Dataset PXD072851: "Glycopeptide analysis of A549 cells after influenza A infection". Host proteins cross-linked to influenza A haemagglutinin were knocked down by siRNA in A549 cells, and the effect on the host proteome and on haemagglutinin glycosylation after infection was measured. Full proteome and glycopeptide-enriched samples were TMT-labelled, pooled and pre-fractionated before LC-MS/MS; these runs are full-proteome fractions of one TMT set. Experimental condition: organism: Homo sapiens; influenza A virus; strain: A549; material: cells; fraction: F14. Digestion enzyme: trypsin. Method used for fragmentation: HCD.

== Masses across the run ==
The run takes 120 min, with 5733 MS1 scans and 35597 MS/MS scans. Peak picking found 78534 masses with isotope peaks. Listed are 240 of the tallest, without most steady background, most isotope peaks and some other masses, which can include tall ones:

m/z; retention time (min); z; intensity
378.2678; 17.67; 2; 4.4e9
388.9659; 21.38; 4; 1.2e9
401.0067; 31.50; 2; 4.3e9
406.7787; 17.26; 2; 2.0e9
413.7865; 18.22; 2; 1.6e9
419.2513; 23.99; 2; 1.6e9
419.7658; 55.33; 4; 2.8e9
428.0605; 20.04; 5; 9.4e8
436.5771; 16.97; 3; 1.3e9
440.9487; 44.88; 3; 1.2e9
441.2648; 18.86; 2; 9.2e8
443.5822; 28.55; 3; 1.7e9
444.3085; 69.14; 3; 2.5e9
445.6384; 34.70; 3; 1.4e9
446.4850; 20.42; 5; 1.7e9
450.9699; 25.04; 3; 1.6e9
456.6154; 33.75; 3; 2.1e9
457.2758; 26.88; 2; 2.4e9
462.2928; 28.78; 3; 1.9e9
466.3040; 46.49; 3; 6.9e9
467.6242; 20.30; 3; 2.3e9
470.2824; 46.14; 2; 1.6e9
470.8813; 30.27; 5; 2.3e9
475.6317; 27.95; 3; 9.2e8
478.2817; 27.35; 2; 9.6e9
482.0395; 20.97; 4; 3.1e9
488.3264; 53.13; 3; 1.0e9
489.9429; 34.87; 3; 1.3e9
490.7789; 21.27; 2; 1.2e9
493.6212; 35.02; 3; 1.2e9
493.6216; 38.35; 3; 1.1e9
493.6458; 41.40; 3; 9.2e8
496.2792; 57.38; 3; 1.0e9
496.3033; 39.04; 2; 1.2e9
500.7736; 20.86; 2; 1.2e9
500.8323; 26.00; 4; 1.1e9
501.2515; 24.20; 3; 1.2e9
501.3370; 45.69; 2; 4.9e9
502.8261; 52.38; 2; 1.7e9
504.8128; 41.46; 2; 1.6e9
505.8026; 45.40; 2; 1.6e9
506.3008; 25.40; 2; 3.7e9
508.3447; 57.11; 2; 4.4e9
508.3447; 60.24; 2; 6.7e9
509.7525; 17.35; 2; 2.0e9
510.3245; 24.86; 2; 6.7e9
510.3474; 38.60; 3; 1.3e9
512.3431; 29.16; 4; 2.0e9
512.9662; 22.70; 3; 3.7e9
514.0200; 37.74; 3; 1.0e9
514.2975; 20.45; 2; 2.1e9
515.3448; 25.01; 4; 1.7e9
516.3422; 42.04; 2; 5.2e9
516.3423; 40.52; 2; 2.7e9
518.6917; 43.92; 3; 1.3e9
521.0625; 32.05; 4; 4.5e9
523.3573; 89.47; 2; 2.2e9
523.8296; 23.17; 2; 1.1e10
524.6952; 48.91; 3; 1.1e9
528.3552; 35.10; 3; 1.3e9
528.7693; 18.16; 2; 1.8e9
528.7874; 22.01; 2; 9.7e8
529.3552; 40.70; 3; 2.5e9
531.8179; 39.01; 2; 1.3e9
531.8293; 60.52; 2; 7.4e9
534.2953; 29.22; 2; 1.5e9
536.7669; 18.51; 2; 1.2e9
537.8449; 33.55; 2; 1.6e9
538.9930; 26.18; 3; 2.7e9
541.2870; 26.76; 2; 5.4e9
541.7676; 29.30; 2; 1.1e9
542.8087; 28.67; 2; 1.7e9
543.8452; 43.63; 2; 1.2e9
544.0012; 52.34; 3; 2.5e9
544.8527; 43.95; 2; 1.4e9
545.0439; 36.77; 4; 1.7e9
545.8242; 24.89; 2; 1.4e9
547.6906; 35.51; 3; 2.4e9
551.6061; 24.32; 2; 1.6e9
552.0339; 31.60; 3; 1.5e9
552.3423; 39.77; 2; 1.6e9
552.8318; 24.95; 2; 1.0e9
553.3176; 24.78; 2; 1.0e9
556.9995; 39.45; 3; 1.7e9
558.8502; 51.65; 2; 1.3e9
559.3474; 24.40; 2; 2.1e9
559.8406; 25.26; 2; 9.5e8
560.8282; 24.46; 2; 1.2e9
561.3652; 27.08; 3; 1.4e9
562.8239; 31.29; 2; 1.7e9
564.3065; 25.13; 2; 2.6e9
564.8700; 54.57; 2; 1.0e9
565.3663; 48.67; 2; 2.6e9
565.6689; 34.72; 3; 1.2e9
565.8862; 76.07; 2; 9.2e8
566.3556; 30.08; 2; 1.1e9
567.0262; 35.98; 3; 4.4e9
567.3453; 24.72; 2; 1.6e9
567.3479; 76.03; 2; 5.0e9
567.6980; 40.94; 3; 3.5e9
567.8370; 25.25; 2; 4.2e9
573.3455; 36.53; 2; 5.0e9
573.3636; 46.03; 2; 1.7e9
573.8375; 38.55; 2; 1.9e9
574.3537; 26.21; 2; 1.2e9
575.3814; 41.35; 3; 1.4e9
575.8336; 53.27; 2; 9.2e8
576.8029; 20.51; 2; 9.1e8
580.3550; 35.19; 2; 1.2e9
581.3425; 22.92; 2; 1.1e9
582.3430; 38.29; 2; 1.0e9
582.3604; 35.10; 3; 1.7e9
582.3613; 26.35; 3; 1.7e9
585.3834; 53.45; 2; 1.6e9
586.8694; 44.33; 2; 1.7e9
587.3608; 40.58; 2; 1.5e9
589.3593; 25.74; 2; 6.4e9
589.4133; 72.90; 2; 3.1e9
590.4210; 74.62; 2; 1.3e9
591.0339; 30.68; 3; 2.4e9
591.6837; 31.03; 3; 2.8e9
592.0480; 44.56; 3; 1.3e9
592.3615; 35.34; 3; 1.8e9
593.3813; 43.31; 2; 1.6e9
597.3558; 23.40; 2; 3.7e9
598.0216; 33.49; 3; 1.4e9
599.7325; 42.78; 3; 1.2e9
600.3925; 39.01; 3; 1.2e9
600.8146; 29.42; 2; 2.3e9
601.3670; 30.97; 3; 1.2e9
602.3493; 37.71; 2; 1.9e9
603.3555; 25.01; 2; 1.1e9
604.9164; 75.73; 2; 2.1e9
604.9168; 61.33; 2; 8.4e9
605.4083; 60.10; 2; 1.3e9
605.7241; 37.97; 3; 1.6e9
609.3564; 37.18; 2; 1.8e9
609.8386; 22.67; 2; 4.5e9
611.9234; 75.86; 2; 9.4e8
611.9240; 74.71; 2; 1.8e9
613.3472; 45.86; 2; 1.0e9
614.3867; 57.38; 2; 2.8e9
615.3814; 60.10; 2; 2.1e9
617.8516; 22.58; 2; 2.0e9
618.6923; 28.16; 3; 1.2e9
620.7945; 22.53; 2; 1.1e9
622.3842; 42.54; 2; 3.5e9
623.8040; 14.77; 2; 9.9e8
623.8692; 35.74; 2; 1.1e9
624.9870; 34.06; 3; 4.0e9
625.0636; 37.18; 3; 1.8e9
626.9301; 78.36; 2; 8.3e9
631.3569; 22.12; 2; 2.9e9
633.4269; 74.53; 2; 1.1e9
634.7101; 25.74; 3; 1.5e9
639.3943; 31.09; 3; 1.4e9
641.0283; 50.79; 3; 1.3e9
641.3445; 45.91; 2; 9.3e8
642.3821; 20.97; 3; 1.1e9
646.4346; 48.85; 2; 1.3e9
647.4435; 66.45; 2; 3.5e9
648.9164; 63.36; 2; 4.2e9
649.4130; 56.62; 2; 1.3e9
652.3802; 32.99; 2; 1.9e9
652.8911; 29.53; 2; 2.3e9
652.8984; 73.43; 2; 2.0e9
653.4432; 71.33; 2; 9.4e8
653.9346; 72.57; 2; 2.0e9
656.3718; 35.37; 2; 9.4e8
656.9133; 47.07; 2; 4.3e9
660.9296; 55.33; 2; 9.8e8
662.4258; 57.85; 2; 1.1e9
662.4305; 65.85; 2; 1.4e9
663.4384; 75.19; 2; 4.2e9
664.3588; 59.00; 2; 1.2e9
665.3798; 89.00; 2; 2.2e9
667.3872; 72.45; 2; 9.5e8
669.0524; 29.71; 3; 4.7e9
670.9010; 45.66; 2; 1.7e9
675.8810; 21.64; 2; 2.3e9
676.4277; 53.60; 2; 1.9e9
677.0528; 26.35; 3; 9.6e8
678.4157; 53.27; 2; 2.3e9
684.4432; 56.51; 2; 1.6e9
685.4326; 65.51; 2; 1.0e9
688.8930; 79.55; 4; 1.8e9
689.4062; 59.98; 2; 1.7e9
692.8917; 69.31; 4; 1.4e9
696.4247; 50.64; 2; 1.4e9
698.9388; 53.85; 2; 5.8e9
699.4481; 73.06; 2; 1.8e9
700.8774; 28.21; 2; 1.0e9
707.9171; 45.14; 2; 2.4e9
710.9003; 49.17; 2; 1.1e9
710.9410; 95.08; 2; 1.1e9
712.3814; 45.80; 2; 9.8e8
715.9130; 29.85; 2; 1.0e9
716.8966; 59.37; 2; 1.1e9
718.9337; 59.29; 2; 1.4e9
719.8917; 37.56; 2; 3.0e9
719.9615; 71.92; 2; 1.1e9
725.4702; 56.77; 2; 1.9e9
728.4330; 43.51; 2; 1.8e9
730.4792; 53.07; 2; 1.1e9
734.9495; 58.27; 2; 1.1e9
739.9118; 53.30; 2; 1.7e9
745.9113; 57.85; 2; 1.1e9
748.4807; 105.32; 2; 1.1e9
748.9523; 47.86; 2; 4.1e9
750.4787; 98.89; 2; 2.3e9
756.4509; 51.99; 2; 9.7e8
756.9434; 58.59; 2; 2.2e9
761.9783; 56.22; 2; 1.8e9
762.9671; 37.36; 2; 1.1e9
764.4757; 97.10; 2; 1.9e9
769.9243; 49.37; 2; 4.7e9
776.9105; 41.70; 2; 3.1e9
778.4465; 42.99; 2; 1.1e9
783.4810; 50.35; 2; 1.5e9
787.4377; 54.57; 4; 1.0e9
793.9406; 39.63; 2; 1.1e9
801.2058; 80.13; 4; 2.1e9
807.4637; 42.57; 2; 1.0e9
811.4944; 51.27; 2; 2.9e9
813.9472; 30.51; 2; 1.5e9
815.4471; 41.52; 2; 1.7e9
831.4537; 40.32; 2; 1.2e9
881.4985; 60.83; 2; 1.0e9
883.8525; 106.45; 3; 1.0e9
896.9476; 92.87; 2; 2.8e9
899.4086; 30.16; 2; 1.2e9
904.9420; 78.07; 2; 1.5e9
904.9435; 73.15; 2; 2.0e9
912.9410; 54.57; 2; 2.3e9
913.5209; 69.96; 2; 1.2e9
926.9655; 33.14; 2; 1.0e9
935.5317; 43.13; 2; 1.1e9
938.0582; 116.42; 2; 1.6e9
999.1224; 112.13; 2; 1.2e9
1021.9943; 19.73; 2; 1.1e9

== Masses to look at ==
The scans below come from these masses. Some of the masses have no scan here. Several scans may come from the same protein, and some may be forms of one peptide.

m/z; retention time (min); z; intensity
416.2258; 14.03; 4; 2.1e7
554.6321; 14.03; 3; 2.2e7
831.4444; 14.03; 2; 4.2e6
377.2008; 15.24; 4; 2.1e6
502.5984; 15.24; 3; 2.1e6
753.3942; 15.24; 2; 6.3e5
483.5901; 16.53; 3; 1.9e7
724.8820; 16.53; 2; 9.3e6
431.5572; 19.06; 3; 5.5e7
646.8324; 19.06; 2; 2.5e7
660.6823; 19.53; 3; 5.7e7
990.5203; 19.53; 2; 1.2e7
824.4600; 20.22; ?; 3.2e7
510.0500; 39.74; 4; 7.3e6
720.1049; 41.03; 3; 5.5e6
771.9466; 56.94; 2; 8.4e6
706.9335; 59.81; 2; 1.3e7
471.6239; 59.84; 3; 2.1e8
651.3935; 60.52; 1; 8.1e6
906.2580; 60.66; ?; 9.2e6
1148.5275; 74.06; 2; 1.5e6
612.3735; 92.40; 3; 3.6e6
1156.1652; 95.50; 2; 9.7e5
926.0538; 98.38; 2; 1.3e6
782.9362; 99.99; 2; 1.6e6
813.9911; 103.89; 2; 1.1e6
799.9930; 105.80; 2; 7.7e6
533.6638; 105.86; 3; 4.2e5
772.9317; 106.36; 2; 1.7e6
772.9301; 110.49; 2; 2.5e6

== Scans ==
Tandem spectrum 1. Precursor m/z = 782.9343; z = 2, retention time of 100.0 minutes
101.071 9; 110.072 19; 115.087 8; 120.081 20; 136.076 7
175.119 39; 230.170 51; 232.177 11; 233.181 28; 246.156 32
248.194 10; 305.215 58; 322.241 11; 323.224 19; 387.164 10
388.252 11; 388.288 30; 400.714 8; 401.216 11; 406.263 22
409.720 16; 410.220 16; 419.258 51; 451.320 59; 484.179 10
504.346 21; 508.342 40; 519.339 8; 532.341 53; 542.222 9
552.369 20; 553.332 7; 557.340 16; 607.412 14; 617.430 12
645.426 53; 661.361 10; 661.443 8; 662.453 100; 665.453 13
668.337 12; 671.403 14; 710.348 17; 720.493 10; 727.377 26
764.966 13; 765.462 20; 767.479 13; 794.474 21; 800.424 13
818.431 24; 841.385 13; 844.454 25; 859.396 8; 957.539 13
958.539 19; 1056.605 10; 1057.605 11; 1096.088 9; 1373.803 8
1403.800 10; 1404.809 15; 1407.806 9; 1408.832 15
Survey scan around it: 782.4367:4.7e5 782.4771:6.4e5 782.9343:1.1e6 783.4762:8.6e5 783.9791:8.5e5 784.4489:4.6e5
Fragment assignments: none
Peptide call: no confident match

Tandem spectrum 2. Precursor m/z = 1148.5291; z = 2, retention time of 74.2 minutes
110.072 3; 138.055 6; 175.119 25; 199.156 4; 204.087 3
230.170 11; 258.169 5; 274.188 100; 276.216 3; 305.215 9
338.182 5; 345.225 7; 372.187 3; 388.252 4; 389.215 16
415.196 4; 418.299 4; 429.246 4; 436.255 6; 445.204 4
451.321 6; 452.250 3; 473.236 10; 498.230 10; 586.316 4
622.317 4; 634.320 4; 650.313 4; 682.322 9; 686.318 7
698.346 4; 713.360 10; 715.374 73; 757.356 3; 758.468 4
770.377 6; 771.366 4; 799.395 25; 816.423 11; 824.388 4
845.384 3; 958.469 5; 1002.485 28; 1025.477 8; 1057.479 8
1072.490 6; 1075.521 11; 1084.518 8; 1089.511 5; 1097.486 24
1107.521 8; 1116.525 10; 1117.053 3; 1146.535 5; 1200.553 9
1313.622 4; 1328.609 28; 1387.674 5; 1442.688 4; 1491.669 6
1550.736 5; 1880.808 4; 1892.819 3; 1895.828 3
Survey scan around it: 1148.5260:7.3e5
Fragment assignments: none
Peptide call: no confident match

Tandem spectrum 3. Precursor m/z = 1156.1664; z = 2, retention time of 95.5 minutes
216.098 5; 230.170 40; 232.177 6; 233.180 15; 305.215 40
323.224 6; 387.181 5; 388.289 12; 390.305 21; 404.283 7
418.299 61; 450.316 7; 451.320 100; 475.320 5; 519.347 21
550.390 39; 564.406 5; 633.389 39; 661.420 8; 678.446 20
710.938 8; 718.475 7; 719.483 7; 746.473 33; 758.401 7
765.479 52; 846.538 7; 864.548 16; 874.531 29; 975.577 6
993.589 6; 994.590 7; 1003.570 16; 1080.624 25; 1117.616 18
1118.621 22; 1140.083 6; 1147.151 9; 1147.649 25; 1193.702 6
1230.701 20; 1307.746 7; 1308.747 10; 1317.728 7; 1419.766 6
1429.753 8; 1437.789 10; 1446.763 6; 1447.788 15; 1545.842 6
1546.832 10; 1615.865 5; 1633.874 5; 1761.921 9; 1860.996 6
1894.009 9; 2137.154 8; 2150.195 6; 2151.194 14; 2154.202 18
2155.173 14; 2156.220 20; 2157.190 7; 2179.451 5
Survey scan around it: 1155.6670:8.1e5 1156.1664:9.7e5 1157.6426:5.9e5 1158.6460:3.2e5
Fragment assignments: 451.320 [y1 +K[+304.2071]] | 550.390 [y2 +V] | 678.446 [y3 +Q] | 765.479 [y4 +S] | 864.548 [y5 +V] | 993.589 [y6 +E] | 1080.624 [y7 +S] | 1193.702 [y8 +L] | 1307.746 [y9 +N] | 418.299 [b1 +[+304.2071]-L] | 519.347 [b2 +T] | 633.389 [b3 +N] | 746.473 [b4 +L] | 874.531 [b5 +Q] | 1003.570 [b6 +E] | 1117.616 [b7 +N] | 1230.701 [b8 +L] | 1317.728 [b9 +S] | 1446.763 [b10 +E] | 1545.842 [b11 +V] | 661.420 [y3-NH3] | 846.538 [y5-H2O] | 975.577 [y6-H2O] | 1419.766 [y10-NH3] | 1546.832 [y11-H2O] | 1429.753 [b10-NH3] | 390.305 [a1] | 718.475 [a4] | 1147.151 [precursor-NH3(2+)] | 216.098 [int. TN] | 305.215 [whole tag] | 719.483 [a4 13C] | 994.590 [y6 13C] | 1118.621 [b7 13C] | 1147.649 [precursor-NH3(2+) 13C] | 1308.747 [y9 13C]
Peptide call: [+304.2071]-LTNLQENLSEVSQVK[+304.2071] at M+1
Match confidence: near certain

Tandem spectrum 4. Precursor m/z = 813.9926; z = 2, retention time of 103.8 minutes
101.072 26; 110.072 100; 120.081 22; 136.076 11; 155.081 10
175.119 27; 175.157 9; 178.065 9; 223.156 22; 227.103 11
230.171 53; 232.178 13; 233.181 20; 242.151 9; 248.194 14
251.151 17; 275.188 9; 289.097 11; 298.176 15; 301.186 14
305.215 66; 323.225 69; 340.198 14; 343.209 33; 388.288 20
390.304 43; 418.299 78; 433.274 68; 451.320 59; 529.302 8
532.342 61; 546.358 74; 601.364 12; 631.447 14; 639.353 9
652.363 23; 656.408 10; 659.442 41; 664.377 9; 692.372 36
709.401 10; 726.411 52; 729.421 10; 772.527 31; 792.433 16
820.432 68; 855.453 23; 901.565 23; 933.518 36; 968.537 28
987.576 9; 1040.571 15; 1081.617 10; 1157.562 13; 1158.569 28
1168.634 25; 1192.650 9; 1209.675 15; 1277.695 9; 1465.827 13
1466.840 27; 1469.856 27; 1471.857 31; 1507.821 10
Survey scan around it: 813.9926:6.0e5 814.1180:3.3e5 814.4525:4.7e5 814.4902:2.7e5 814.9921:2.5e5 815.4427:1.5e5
Fragment assignments: 451.320 [y1 +K[+304.2071]] | 726.411 [y3 +GW[+31.9898]] | 855.453 [y4 +E] | 968.537 [y5 +L] | 1081.617 [y6 +I] | 1209.675 [y7 +Q] | 418.299 [b1 +[+304.2071]-I] | 546.358 [b2 +Q] | 659.442 [b3 +I] | 772.527 [b4 +L] | 901.565 [b5 +E] | 652.363 [y2-NH3] | 1192.650 [y7-NH3] | 390.304 [a1] | 631.447 [a3] | 101.072 [imm(Q)] | 305.215 [whole tag]
Peptide call: [+304.2071]-IQILEGW[+31.9898]K[+304.2071]
Match confidence: very likely

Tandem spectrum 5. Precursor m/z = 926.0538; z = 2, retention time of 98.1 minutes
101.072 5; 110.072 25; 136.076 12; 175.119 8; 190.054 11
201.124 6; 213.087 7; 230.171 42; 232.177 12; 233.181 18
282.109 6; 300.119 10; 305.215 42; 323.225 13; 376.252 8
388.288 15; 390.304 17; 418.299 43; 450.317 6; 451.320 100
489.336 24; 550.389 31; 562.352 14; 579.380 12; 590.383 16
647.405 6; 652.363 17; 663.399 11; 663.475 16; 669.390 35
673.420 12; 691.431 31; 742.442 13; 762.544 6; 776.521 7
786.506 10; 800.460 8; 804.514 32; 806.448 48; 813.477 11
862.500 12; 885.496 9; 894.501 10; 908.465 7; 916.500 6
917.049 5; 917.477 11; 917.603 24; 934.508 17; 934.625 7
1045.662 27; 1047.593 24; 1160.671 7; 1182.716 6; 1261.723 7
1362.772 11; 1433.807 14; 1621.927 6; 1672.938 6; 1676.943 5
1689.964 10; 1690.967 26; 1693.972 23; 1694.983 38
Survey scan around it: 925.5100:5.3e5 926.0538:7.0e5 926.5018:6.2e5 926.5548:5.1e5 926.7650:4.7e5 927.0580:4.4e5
Fragment assignments: 451.320 [y1 +K[+304.2071]] | 806.448 [y4 +M[+15.9949]AH] | 934.508 [y5 +Q] | 1047.593 [y6 +I] | 1160.671 [y7 +L] | 1433.807 [y10 +SSV] | 418.299 [b1 +[+304.2071]-L] | 691.431 [b4 +SSV] | 804.514 [b5 +L] | 917.603 [b6 +I] | 1045.662 [b7 +Q] | 917.477 [y5-NH3] | 673.420 [b4-H2O] | 786.506 [b5-H2O] | 390.304 [a1] | 776.521 [a5] | 917.049 [precursor-H2O(2+)] | 101.072 [imm(Q)] | 110.072 [imm(H)] | 305.215 [whole tag]
Peptide call: [+304.2071]-LSSVLIQM[+15.9949]AHK[+304.2071]
Match confidence: toss-up
Could also be: [+304.2071]-LSSLVIQM[+15.9949]AHK[+304.2071] - long shot
Two adjacent residues could be the other way round.

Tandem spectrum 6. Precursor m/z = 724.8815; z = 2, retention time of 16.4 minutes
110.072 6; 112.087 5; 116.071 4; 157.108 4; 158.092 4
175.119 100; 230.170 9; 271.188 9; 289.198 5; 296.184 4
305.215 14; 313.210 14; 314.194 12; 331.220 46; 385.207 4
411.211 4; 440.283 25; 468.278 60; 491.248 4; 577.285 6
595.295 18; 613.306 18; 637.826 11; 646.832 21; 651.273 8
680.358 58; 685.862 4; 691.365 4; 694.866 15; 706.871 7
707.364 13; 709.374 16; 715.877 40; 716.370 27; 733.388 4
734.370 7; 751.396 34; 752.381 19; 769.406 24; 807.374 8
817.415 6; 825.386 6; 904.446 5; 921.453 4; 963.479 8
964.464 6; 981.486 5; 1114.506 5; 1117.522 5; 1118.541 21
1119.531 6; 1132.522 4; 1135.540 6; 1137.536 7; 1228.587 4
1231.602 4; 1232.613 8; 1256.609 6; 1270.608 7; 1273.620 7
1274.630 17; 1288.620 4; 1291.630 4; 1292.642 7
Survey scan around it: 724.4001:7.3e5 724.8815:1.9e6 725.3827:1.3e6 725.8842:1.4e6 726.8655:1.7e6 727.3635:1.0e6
Fragment assignments: 175.119 [y1 +R] | 331.220 [y2 +R] | 769.406 [y6] | 385.207 [y6(2+)] | 981.486 [y8 +PD] | 491.248 [y8(2+)] | 468.278 [b1 +[+304.2071]-Y] | 680.358 [b3 +PD] | 817.415 [b4 +H] | 904.446 [b5 +S] | 1118.541 [b7 +VD] | 637.826 [b8(2+) +R] | 157.108 [y1-H2O] | 158.092 [y1-NH3] | 313.210 [y2-H2O] | 314.194 [y2-NH3] | 751.396 [y6-H2O] | 752.381 [y6-NH3] | 963.479 [y8-H2O] | 964.464 [y8-NH3] | 440.283 [a1] | 715.877 [precursor-H2O(2+)] | 716.370 [precursor-NH3(2+)] | 651.273 [int. PDHSVD] | 110.072 [imm(H)] | 112.087 [imm(R-NH3)] | 305.215 [whole tag]
Peptide call: [+304.2071]-YPDHSVDRR
Match confidence: near certain

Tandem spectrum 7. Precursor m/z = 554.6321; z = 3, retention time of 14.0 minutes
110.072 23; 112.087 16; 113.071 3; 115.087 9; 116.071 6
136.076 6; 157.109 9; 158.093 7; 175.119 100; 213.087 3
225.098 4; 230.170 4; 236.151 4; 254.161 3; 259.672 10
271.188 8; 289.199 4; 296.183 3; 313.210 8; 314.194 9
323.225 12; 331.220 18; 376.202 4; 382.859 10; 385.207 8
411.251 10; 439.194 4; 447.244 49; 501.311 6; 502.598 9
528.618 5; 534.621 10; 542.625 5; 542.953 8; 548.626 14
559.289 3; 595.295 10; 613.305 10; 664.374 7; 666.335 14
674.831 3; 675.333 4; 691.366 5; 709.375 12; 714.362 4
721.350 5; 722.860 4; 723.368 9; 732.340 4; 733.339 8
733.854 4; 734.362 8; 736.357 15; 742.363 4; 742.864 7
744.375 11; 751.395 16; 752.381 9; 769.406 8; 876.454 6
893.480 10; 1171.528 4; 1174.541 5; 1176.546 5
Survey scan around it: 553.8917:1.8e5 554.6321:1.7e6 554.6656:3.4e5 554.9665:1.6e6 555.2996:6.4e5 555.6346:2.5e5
Relative to scan 6, this peptide measures about 213.13 Da heavier. Recurring here: scan 6's y1, y2, y6 and y6(2+). Shifted by that mass: scan 6's b3 to 893.480 (b5 here).
Fragment assignments: 175.119 [y1 +R] | 331.220 [y2 +R] | 769.406 [y6] | 385.207 [y6(2+)] | 259.672 [b2(2+) +[+304.2071]-GR] | 893.480 [b5 +YPD] | 447.244 [b5(2+)] | 559.289 [b7(2+) +HS] | 666.335 [b9(2+) +VD] | 157.109 [y1-H2O] | 158.093 [y1-NH3] | 313.210 [y2-H2O] | 314.194 [y2-NH3] | 751.395 [y6-H2O] | 752.381 [y6-NH3] | 376.202 [y6-H2O(2+)] | 501.311 [b2-NH3] | 664.374 [b3-NH3] | 876.454 [b5-NH3] | 548.626 [precursor-H2O(3+)] | 213.087 [int. PD] | 225.098 [int. HS] | 439.194 [int. DHSV] | 110.072 [imm(H)] | 112.087 [imm(R-NH3)] | 136.076 [imm(Y)]
Peptide call: [+304.2071]-GRYPDHSVDRR
Match confidence: near certain

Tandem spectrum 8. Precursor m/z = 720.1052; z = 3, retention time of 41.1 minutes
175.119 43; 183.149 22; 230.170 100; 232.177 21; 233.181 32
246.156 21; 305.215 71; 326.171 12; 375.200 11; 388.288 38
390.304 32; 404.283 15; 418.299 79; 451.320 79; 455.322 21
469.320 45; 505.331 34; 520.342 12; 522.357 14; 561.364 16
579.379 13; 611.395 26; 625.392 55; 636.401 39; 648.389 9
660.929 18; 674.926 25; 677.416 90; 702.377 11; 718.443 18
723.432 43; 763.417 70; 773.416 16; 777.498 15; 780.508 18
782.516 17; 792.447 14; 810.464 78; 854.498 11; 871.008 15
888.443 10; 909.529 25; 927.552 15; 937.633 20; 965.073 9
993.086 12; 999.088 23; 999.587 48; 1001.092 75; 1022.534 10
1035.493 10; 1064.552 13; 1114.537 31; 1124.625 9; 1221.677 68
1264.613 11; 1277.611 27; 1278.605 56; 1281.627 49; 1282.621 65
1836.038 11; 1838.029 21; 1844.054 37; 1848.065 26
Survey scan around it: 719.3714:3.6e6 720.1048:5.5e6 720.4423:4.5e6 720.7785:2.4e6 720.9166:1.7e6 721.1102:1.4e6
Fragment assignments: 451.320 [y1 +K[+304.2071]] | 579.379 [y2 +Q] | 636.401 [y3 +G] | 723.432 [y4 +S] | 810.464 [y5 +S] | 909.529 [y6 +V] | 1124.625 [y8 +SQ] | 1221.677 [y9 +P] | 871.008 [y11(2+) +SK[+304.2071]] | 418.299 [b1 +[+304.2071]-L] | 505.331 [b2 +S] | 937.633 [b3 +K[+304.2071]] | 469.320 [b3(2+)] | 561.364 [b5(2+) +PS] | 625.392 [b6(2+) +Q] | 674.926 [b7(2+) +V] | 718.443 [b8(2+) +S] | 854.498 [b11(2+) +SGQ] | 792.447 [y5-H2O] | 390.304 [a1] | 305.215 [whole tag]
Peptide call: [+304.2071]-LSK[+304.2071]PSQVSSGQK[+304.2071]
Match confidence: near certain

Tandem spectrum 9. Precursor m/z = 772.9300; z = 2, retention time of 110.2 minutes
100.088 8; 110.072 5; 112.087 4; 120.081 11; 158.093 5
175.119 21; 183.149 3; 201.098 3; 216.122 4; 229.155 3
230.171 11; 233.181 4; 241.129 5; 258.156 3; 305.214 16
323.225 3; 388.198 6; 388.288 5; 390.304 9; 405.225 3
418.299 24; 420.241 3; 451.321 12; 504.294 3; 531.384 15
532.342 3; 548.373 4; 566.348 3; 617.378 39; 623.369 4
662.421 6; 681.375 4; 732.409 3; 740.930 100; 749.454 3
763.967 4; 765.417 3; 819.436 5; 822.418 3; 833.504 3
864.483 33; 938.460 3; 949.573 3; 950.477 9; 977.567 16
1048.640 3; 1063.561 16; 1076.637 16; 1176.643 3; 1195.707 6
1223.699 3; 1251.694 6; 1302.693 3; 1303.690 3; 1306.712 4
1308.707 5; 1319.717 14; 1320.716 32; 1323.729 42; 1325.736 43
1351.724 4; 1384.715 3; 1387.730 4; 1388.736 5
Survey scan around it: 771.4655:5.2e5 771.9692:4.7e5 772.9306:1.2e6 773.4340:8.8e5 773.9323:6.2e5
Fragment assignments: 175.119 [y1 +R] | 681.375 [y5] | 418.299 [b1 +[+304.2071]-L] | 531.384 [b2 +L] | 662.421 [b3 +M] | 749.454 [b4 +S] | 864.483 [b5 +D] | 977.567 [b6 +I] | 1076.637 [b7 +V] | 1223.699 [b8 +F] | 158.093 [y1-NH3] | 258.156 [y2-CH4SO] | 405.225 [y3-CH4SO] | 504.294 [y4-CH4SO] | 617.378 [y5-CH4SO] | 732.409 [y6-CH4SO] | 819.436 [y7-CH4SO] | 950.477 [y8-CH4SO] | 1063.561 [y9-CH4SO] | 390.304 [a1] | 949.573 [a6] | 1048.640 [a7] | 1195.707 [a8] | 740.930 [precursor-CH4SO(2+)] | 112.087 [imm(R-NH3)] | 120.081 [imm(F)] | 305.214 [whole tag]
Peptide call: [+304.2071]-LLMSDIVFM[+15.9949]R
Match confidence: near certain

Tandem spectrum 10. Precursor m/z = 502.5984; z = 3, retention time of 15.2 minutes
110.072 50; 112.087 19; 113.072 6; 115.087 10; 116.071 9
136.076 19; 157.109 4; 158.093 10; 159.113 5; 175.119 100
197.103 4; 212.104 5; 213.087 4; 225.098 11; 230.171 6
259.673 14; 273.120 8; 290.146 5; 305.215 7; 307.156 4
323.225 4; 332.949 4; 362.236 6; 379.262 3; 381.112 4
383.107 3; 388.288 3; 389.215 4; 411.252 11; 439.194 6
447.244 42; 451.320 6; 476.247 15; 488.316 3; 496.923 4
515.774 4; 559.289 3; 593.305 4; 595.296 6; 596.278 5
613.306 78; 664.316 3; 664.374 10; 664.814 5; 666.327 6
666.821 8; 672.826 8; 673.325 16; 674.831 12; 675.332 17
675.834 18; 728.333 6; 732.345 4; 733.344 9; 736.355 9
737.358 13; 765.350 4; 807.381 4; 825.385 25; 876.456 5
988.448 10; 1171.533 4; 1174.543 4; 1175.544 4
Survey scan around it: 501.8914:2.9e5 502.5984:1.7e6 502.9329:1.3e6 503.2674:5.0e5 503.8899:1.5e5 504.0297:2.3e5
Against scan 7, the neutral mass is about 156.10 Da lighter. The peaks in common include that scan's b2(2+), b5(2+), b7(2+) and y1. Moved by the same mass, divided by the ion's charge: that scan's y6 to 613.306 (y5 here), y6(2+) to 307.156 (y5(2+) here).
Fragment assignments: 175.119 [y1 +R] | 290.146 [y2 +D] | 389.215 [y3 +V] | 476.247 [y4 +S] | 613.306 [y5 +H] | 307.156 [y5(2+)] | 728.333 [y6 +D] | 825.385 [y7 +P] | 988.448 [y8 +Y] | 362.236 [b1 +[+304.2071]-G] | 259.673 [b2(2+) +R] | 447.244 [b5(2+) +YPD] | 515.774 [b6(2+) +H] | 559.289 [b7(2+) +S] | 157.109 [y1-H2O] | 158.093 [y1-NH3] | 273.120 [y2-NH3] | 595.296 [y5-H2O] | 596.278 [y5-NH3] | 807.381 [y7-H2O] | 664.374 [b3-NH3] | 876.456 [b5-NH3] | 496.923 [precursor-NH3(3+)] | 197.103 [int. HS-CO] | 213.087 [int. PD] | 225.098 [int. HS] | 439.194 [int. DHSV] | 110.072 [imm(H)] | 112.087 [imm(R-NH3)] | 136.076 [imm(Y)] | 305.215 [whole tag]
Peptide call: [+304.2071]-GRYPDHSVDR
Match confidence: near certain

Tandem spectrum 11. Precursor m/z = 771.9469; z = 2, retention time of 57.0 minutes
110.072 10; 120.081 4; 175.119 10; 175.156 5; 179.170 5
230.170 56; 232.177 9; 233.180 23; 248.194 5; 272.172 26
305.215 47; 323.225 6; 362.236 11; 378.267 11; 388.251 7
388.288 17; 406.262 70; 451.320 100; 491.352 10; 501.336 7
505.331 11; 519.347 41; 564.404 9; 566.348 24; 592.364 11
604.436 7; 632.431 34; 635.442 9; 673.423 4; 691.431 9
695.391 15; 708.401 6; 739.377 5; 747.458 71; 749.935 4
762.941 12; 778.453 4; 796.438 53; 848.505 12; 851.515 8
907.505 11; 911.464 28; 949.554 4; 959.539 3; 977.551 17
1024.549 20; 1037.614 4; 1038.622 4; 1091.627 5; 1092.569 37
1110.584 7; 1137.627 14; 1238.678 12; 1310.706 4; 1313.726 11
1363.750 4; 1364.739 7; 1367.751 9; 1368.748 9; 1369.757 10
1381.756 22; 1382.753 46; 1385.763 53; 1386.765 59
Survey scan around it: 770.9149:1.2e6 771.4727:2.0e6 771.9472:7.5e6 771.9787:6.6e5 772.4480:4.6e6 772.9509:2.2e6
Fragment assignments: 451.320 [y1 +K[+304.2071]] | 566.348 [y2 +D] | 695.391 [y3 +E] | 796.438 [y4 +T] | 911.464 [y5 +D] | 1024.549 [y6 +L] | 1137.627 [y7 +L] | 406.262 [b1 +[+304.2071]-T] | 519.347 [b2 +L] | 632.431 [b3 +L] | 747.458 [b4 +D] | 848.505 [b5 +T] | 977.551 [b6 +E] | 1092.569 [b7 +D] | 501.336 [b2-H2O] | 959.539 [b6-H2O] | 378.267 [a1] | 491.352 [a2] | 604.436 [a3] | 949.554 [a6] | 762.941 [precursor-H2O(2+)] | 305.215 [whole tag]
Peptide call: [+304.2071]-TLLDTEDK[+304.2071]
Match confidence: near certain

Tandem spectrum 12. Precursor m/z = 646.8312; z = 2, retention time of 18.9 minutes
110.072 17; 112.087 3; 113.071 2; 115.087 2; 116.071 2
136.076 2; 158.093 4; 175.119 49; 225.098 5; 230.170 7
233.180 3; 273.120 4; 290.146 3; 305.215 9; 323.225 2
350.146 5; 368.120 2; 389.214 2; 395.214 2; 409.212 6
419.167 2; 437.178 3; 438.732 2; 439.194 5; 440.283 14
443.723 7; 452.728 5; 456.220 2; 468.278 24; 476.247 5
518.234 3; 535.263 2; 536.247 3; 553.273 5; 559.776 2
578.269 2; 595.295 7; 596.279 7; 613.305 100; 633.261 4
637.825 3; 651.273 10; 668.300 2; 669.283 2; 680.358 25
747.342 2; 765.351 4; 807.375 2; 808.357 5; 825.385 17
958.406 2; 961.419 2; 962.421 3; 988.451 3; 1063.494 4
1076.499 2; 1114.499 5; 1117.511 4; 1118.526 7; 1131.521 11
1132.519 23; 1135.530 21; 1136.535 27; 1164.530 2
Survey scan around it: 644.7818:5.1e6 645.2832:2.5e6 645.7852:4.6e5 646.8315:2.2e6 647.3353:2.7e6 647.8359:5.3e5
Against scan 6, the neutral mass is about 156.10 Da lighter. Recurring here: that scan's b1, b3 and y1. Shifted by that mass, divided by the ion's charge: scan 6's b8(2+) to 559.776 (b7(2+) here), y6 to 613.305 (y5 here), y8 to 825.385 (y7 here).
Fragment assignments: 175.119 [y1 +R] | 290.146 [y2 +D] | 389.214 [y3 +V] | 476.247 [y4 +S] | 613.305 [y5 +H] | 825.385 [y7 +PD] | 468.278 [b1 +[+304.2071]-Y] | 680.358 [b3 +PD] | 409.212 [b4(2+) +H] | 452.728 [b5(2+) +S] | 559.776 [b7(2+) +VD] | 158.093 [y1-NH3] | 273.120 [y2-NH3] | 595.295 [y5-H2O] | 596.279 [y5-NH3] | 807.375 [y7-H2O] | 808.357 [y7-NH3] | 443.723 [b5-H2O(2+)] | 440.283 [a1] | 637.825 [precursor-H2O(2+)] | 225.098 [int. HS] | 350.146 [int. PDH] | 437.178 [int. PDHS] | 439.194 [int. DHSV] | 536.247 [int. PDHSV] | 651.273 [int. PDHSVD] | 110.072 [imm(H)] | 112.087 [imm(R-NH3)] | 136.076 [imm(Y)] | 305.215 [whole tag]
Peptide call: [+304.2071]-YPDHSVDR
Match confidence: near certain

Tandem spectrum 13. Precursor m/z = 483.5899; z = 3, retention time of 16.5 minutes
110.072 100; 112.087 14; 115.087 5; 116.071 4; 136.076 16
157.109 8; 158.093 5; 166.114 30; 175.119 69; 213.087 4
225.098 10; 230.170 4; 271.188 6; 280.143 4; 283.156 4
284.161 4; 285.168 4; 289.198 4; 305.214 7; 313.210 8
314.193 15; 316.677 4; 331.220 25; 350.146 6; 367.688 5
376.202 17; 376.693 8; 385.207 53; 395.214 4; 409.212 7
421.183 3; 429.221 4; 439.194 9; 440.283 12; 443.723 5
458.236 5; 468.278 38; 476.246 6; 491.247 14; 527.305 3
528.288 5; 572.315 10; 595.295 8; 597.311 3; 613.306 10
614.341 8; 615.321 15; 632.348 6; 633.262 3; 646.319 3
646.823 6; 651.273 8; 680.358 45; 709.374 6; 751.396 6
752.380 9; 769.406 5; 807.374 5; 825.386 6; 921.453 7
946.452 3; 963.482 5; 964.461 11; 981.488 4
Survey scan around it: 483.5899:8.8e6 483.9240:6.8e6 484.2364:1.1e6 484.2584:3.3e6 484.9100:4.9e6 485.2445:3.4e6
The same neutral mass as scan 6, at another charge and at about the same time. The peaks in common include scan 6's b1, b3, y1, y2, y6, y6(2+), y8 and y8(2+).
Fragment assignments: 175.119 [y1 +R] | 331.220 [y2 +R] | 166.114 [y2(2+)] | 632.348 [y5 +SVD] | 316.677 [y5(2+)] | 769.406 [y6 +H] | 385.207 [y6(2+)] | 981.488 [y8 +PD] | 491.247 [y8(2+)] | 468.278 [b1 +[+304.2071]-Y] | 680.358 [b3 +PD] | 409.212 [b4(2+) +H] | 157.109 [y1-H2O] | 158.093 [y1-NH3] | 313.210 [y2-H2O] | 314.193 [y2-NH3] | 429.221 [y3-NH3] | 527.305 [y4-H2O] | 528.288 [y4-NH3] | 614.341 [y5-H2O] | 615.321 [y5-NH3] | 751.396 [y6-H2O] | 752.380 [y6-NH3] | 376.202 [y6-H2O(2+)] | 376.693 [y6-NH3(2+)] | 963.482 [y8-H2O] | 964.461 [y8-NH3] | 443.723 [b5-H2O(2+)] | 440.283 [a1] | 213.087 [int. PD] | 225.098 [int. HS] | 350.146 [int. PDH] | 439.194 [int. DHSV] | 458.236 [int. SVDR] | 651.273 [int. PDHSVD] | 110.072 [imm(H)] | 112.087 [imm(R-NH3)] | 136.076 [imm(Y)] | 305.214 [whole tag]
Peptide call: [+304.2071]-YPDHSVDRR
Match confidence: near certain

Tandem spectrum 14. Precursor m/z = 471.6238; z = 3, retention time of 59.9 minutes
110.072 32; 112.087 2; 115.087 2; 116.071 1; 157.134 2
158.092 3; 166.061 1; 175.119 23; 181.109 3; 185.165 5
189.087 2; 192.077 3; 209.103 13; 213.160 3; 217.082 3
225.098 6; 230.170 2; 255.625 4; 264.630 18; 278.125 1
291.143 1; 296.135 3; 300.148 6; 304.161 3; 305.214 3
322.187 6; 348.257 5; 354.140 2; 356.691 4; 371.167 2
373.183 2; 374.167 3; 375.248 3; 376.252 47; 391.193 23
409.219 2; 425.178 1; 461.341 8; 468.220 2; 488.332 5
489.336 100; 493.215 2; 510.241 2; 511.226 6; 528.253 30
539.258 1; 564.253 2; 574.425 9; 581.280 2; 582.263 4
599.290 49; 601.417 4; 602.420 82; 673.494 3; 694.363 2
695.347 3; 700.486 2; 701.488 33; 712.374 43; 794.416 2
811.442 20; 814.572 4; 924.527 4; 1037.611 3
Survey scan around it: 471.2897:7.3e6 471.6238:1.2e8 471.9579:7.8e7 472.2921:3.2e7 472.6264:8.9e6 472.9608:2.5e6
Fragment assignments: 175.119 [y1 +R] | 304.161 [y2 +E] | 391.193 [y3 +S] | 528.253 [y4 +H] | 264.630 [y4(2+)] | 599.290 [y5 +A] | 300.148 [y5(2+)] | 712.374 [y6 +L] | 356.691 [y6(2+)] | 811.442 [y7 +V] | 924.527 [y8 +I] | 1037.611 [y9 +L] | 376.252 [b1 +[+304.2071]-A] | 489.336 [b2 +L] | 602.420 [b3 +I] | 701.488 [b4 +V] | 814.572 [b5 +L] | 158.092 [y1-NH3] | 373.183 [y3-H2O] | 374.167 [y3-NH3] | 510.241 [y4-H2O] | 511.226 [y4-NH3] | 255.625 [y4-H2O(2+)] | 581.280 [y5-H2O] | 582.263 [y5-NH3] | 291.143 [y5-H2O(2+)] | 694.363 [y6-H2O] | 695.347 [y6-NH3] | 794.416 [y7-NH3] | 348.257 [a1] | 461.341 [a2] | 574.425 [a3] | 673.494 [a4] | 181.109 [int. AH-CO] | 185.165 [int. IV-CO] | 189.087 [int. SE-CO] | 209.103 [int. AH] | 213.160 [int. IV] | 217.082 [int. SE] | 225.098 [int. HS] | 278.125 [int. AHS-H2O] | 296.135 [int. AHS] | 322.187 [int. LAH] | 354.140 [int. HSE] | 409.219 [int. LAHS] | 425.178 [int. AHSE] | 110.072 [imm(H)] | 112.087 [imm(R-NH3)] | 305.214 [whole tag]
Peptide call: [+304.2071]-ALIVLAHSER
Match confidence: near certain

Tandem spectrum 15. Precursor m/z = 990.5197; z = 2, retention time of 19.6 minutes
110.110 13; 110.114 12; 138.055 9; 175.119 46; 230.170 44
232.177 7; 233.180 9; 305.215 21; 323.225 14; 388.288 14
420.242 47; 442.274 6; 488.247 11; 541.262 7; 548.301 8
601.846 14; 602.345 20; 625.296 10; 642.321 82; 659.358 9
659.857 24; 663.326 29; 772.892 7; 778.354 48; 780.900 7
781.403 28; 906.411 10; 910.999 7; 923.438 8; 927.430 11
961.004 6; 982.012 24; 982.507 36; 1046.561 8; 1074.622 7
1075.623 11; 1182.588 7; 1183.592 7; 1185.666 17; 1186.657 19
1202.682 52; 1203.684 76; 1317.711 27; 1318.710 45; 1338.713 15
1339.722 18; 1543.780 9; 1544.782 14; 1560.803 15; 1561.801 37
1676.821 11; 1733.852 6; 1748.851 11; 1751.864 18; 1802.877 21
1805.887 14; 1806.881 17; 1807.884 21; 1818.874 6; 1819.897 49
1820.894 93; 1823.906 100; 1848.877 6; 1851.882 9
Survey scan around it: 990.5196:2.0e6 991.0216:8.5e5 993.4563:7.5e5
Fragment assignments: 175.119 [y1 +R] | 488.247 [y4 +PSE] | 642.321 [y6 +PG] | 1074.622 [y7 +K[+304.2071]] | 1202.682 [y8 +Q] | 601.846 [y8(2+)] | 1317.711 [y9 +D] | 659.358 [y9(2+)] | 1560.803 [y11 +QD] | 780.900 [y11(2+)] | 420.242 [b1 +[+304.2071]-D] | 548.301 [b2 +Q] | 663.326 [b3 +D] | 778.354 [b4 +D] | 906.411 [b5 +Q] | 1338.713 [b6 +K[+304.2071]] | 625.296 [y6-NH3] | 1185.666 [y8-NH3] | 1543.780 [y11-NH3] | 982.012 [precursor-NH3(2+)] | 305.215 [whole tag] | 602.345 [y8(2+) 13C] | 982.507 [precursor-NH3(2+) 13C] | 1203.684 [y8 13C] | 1339.722 [b6 13C] | 1544.782 [y11-NH3 13C]
Peptide call: [+304.2071]-DQDDQK[+304.2071]PGPSER
Match confidence: near certain

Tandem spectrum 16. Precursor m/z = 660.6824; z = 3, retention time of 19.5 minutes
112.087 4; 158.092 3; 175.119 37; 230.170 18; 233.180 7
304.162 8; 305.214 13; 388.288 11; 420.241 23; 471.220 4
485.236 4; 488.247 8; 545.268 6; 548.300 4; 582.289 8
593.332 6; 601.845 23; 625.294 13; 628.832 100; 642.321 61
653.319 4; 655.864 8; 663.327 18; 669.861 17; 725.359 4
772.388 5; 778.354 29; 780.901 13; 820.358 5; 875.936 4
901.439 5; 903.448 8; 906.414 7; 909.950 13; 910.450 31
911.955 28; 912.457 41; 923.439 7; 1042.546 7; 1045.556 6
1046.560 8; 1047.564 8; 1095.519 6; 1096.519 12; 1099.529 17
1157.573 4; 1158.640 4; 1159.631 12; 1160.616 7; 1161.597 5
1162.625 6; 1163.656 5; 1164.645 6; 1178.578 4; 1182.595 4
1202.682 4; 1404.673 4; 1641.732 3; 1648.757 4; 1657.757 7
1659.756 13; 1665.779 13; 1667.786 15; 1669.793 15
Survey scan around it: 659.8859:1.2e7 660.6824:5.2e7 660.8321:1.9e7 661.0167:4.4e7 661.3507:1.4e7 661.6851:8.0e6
Same neutral mass as scan 15, in a different charge state and at about the same time. Shared peaks include scan 15's b4, b5, y1, y4, y6, y8, y8(2+) and y11(2+).
Fragment assignments: 175.119 [y1 +R] | 304.162 [y2 +E] | 488.247 [y4 +PS] | 545.268 [y5 +G] | 642.321 [y6 +P] | 1202.682 [y8 +QK[+304.2071]] | 601.845 [y8(2+)] | 780.901 [y11(2+) +QDD] | 420.241 [b1 +[+304.2071]-D] | 548.300 [b2 +Q] | 663.327 [b3 +D] | 778.354 [b4 +D] | 906.414 [b5 +Q] | 669.861 [b6(2+) +K[+304.2071]] | 158.092 [y1-NH3] | 471.220 [y4-NH3] | 625.294 [y6-NH3] | 593.332 [y8-NH3(2+)] | 772.388 [y11-NH3(2+)] | 112.087 [imm(R-NH3)] | 305.214 [whole tag]
Peptide call: [+304.2071]-DQDDQK[+304.2071]PGPSER
Match confidence: near certain

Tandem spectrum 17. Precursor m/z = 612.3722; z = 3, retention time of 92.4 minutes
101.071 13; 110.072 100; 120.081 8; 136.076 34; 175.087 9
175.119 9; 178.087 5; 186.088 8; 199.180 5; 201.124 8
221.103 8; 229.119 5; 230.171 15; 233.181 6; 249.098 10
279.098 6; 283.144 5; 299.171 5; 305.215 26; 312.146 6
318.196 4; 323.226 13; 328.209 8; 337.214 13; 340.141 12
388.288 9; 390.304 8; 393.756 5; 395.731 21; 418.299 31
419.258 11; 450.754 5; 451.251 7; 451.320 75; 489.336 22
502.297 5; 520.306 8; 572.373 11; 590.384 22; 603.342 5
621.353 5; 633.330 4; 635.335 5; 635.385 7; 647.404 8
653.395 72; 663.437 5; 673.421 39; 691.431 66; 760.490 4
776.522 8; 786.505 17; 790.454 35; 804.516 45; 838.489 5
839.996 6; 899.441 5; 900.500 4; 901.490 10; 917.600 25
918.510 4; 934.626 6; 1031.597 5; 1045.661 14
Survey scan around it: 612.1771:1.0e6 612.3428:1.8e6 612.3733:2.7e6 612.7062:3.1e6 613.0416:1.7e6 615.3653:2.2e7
Fragment assignments: 451.320 [y1 +K[+304.2071]] | 790.454 [y4 +MAH] | 395.731 [y4(2+)] | 918.510 [y5 +Q] | 1031.597 [y6 +I] | 418.299 [b1 +[+304.2071]-L] | 804.516 [b5] | 917.600 [b6 +I] | 1045.661 [b7 +Q] | 901.490 [y5-NH3] | 451.251 [y5-NH3(2+)] | 786.505 [b5-H2O] | 390.304 [a1] | 776.522 [a5] | 201.124 [int. SL] | 101.071 [imm(Q)] | 110.072 [imm(H)] | 305.215 [whole tag]
Peptide call: [+304.2071]-LSSLVIQMAHK[+304.2071]
Match confidence: likely
Could also be: [+304.2071]-LSSVLIQMAHK[+304.2071] - long shot
Two adjacent residues could be the other way round.

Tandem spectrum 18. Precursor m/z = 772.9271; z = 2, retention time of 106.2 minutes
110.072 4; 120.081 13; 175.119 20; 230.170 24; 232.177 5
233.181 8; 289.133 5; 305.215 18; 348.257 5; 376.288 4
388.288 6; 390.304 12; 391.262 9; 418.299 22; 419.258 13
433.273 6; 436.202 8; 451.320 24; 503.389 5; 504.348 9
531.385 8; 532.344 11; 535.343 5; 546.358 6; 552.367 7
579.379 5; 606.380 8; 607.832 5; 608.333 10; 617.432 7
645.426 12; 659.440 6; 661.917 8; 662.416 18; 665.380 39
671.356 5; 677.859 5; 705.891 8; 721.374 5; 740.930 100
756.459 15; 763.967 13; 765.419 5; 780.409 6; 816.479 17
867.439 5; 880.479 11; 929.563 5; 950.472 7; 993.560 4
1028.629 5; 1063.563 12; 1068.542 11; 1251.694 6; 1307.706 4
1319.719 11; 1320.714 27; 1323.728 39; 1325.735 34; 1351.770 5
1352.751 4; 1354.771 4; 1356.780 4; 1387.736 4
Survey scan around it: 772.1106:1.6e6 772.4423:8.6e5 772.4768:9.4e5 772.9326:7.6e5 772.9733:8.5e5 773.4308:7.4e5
The same precursor as scan 9, but 4 min earlier. A modification may sit on another residue here, which would move the fragments between the two sites. Shared peaks include scan 9's b1, b2 and y1.
Fragment assignments: 175.119 [y1 +R] | 665.380 [y5] | 780.409 [y6 +D] | 867.439 [y7 +S] | 418.299 [b1 +[+304.2071]-L] | 531.385 [b2 +L] | 880.479 [b5 +M[+15.9949]SD] | 993.560 [b6 +I] | 289.133 [y2-NH3] | 436.202 [y3-NH3] | 950.472 [y8-CH4SO] | 1063.563 [y9-CH4SO] | 816.479 [b5-CH4SO] | 929.563 [b6-CH4SO] | 1028.629 [b7-CH4SO] | 390.304 [a1] | 503.389 [a2] | 740.930 [precursor-CH4SO(2+)] | 120.081 [imm(F)] | 305.215 [whole tag]
Peptide call: [+304.2071]-LLM[+15.9949]SDIVFMR
Match confidence: near certain

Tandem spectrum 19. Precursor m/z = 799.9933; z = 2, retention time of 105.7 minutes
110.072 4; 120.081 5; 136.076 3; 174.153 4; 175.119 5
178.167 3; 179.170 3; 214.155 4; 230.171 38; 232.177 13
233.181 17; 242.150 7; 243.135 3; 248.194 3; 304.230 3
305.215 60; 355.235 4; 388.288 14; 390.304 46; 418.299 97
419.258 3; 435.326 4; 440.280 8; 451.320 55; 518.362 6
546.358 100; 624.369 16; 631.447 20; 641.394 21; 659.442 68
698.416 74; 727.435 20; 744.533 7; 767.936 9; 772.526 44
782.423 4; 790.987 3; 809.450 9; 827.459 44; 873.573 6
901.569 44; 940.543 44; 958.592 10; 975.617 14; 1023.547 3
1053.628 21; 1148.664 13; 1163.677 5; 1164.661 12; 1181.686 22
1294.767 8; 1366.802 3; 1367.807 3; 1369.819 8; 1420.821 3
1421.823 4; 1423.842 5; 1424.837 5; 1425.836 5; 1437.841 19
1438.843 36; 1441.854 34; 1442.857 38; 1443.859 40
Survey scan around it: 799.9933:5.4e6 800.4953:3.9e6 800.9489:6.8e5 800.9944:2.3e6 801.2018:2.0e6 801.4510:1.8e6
Compared with scan 4, the neutral mass is about 28.00 Da lighter. Recurring here: that scan's b1, b2, b3, b4, b5 and y1. Shifted by that mass: that scan's y3 to 698.416, y4 to 827.459, y5 to 940.543, y6 to 1053.628, y7 to 1181.686.
Fragment assignments: 451.320 [y1 +K[+304.2071]] | 641.394 [y2 +W[+3.9949]] | 698.416 [y3 +G] | 827.459 [y4 +E] | 940.543 [y5 +L] | 1053.628 [y6 +I] | 1181.686 [y7 +Q] | 418.299 [b1 +[+304.2071]-I] | 546.358 [b2 +Q] | 659.442 [b3 +I] | 772.526 [b4 +L] | 901.569 [b5 +E] | 958.592 [b6 +G] | 1148.664 [b7 +W[+3.9949]] | 624.369 [y2-NH3] | 809.450 [y4-H2O] | 1163.677 [y7-H2O] | 1164.661 [y7-NH3] | 390.304 [a1] | 518.362 [a2] | 631.447 [a3] | 744.533 [a4] | 873.573 [a5] | 790.987 [precursor-H2O(2+)] | 214.155 [int. QI-CO] | 242.150 [int. QI] | 243.135 [int. LE] | 355.235 [int. QIL] | 305.215 [whole tag]
Peptide call: [+304.2071]-IQILEGW[+3.9949]K[+304.2071]
Match confidence: very likely

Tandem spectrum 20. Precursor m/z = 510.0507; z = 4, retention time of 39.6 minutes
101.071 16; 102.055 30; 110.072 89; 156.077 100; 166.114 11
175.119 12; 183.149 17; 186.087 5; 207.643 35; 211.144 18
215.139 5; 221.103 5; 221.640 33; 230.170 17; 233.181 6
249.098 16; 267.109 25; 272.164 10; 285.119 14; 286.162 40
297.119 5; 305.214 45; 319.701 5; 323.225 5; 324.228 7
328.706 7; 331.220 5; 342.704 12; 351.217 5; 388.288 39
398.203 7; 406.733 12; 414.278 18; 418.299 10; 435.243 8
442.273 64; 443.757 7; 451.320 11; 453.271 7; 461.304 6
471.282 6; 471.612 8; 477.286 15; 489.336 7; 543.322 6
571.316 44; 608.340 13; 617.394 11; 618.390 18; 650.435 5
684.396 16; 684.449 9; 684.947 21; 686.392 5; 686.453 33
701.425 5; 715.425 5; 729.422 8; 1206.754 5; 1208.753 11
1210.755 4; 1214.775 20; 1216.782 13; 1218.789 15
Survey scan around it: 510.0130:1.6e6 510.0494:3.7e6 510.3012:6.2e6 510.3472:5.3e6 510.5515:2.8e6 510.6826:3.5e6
Fragment assignments: 156.077 [y1 +H] | 285.119 [y2 +E] | 398.203 [y3 +L] | 608.340 [y5 +PL] | 442.273 [b1 +[+304.2071]-H] | 221.640 [b1(2+)] | 571.316 [b2 +E] | 286.162 [b2(2+)] | 684.396 [b3 +L] | 342.704 [b3(2+)] | 406.733 [b4(2+) +Q] | 435.243 [b5(2+) +G] | 715.425 [b7(2+) +QK[+304.2071]] | 477.286 [b7(3+)] | 267.109 [y2-H2O] | 414.278 [a1] | 543.322 [a2] | 183.149 [int. PL-CO] | 186.087 [int. QG] | 211.144 [int. PL] | 324.228 [int. PLL] | 453.271 [int. PLLE] | 618.390 [int. GQK[+304.2071]] | 101.071 [imm(Q)] | 102.055 [imm(E)] | 110.072 [imm(H)] | 305.214 [whole tag]
Peptide call: [+304.2071]-HELQGQK[+304.2071]PLLEH
Match confidence: near certain

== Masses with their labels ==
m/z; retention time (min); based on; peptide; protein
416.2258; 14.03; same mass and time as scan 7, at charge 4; [+304.2071]-GRYPDHSVDRR; SAFB
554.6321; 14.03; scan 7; [+304.2071]-GRYPDHSVDRR; SAFB
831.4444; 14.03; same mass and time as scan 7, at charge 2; [+304.2071]-GRYPDHSVDRR; SAFB
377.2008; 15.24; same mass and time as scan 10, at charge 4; [+304.2071]-GRYPDHSVDR; SAFB
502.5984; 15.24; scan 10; [+304.2071]-GRYPDHSVDR; SAFB
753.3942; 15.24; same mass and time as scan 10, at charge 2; [+304.2071]-GRYPDHSVDR; SAFB
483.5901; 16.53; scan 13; [+304.2071]-YPDHSVDRR; SAFB
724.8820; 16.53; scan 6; [+304.2071]-YPDHSVDRR; SAFB
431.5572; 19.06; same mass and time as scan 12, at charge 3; [+304.2071]-YPDHSVDR; SAFB
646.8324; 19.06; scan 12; [+304.2071]-YPDHSVDR; SAFB
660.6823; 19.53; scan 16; [+304.2071]-DQDDQK[+304.2071]PGPSER; SAFB
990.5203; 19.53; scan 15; [+304.2071]-DQDDQK[+304.2071]PGPSER; SAFB
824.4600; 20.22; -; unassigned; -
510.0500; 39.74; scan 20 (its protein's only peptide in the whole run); [+304.2071]-HELQGQK[+304.2071]PLLEH; FAM114A2 (rests on one peptide)
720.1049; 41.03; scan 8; [+304.2071]-LSK[+304.2071]PSQVSSGQK[+304.2071]; BMS1
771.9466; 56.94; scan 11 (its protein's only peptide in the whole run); [+304.2071]-TLLDTEDK[+304.2071]; CLIP1 (rests on one peptide)
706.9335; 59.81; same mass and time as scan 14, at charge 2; [+304.2071]-ALIVLAHSER; NQO1
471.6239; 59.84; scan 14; [+304.2071]-ALIVLAHSER; NQO1
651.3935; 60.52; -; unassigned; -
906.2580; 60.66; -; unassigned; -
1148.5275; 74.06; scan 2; unassigned; -
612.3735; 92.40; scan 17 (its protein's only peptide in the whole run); [+304.2071]-LSSLVIQMAHK[+304.2071] (uncertain); AKAP4, if the peptide is right (rests on one peptide)
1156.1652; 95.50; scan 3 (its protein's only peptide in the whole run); [+304.2071]-LTNLQENLSEVSQVK[+304.2071] at M+1; CLIP1 (rests on one peptide)
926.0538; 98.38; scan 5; [+304.2071]-LSSVLIQM[+15.9949]AHK[+304.2071] (only a guess); -
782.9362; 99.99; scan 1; unassigned; -
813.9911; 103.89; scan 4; [+304.2071]-IQILEGW[+31.9898]K[+304.2071]; NQO1
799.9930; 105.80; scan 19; [+304.2071]-IQILEGW[+3.9949]K[+304.2071]; NQO1
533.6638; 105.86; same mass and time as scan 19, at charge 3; [+304.2071]-IQILEGW[+3.9949]K[+304.2071]; NQO1
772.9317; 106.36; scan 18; [+304.2071]-LLM[+15.9949]SDIVFMR; BMS1
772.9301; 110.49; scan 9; [+304.2071]-LLMSDIVFM[+15.9949]R; BMS1

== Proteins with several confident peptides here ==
- Scans 3 and 11: 2 peptides of CAP-Gly domain-containing linker protein 1 (CLIP1, P30622). These scans cover residues 832-846 and 1050-1057 of its 1438 residues.
- Scans 4, 14 and 19: 2 peptides of NAD(P)H dehydrogenase [quinone] 1 (NQO1, P15559). These scans cover residues 6-15 and 202-209 of its 274 residues.
- Scans 6, 7, 10, 12, 13, 15 and 16: 5 peptides of Scaffold attachment factor B1 (SAFB, Q15424). These scans cover residues 538-549 and 755-765 of its 915 residues.
- Scans 8, 9 and 18: 2 peptides of Ribosome biogenesis protein BMS1 homolog (BMS1, Q14692). These scans cover residues 617-628 and 1090-1099 of its 1282 residues.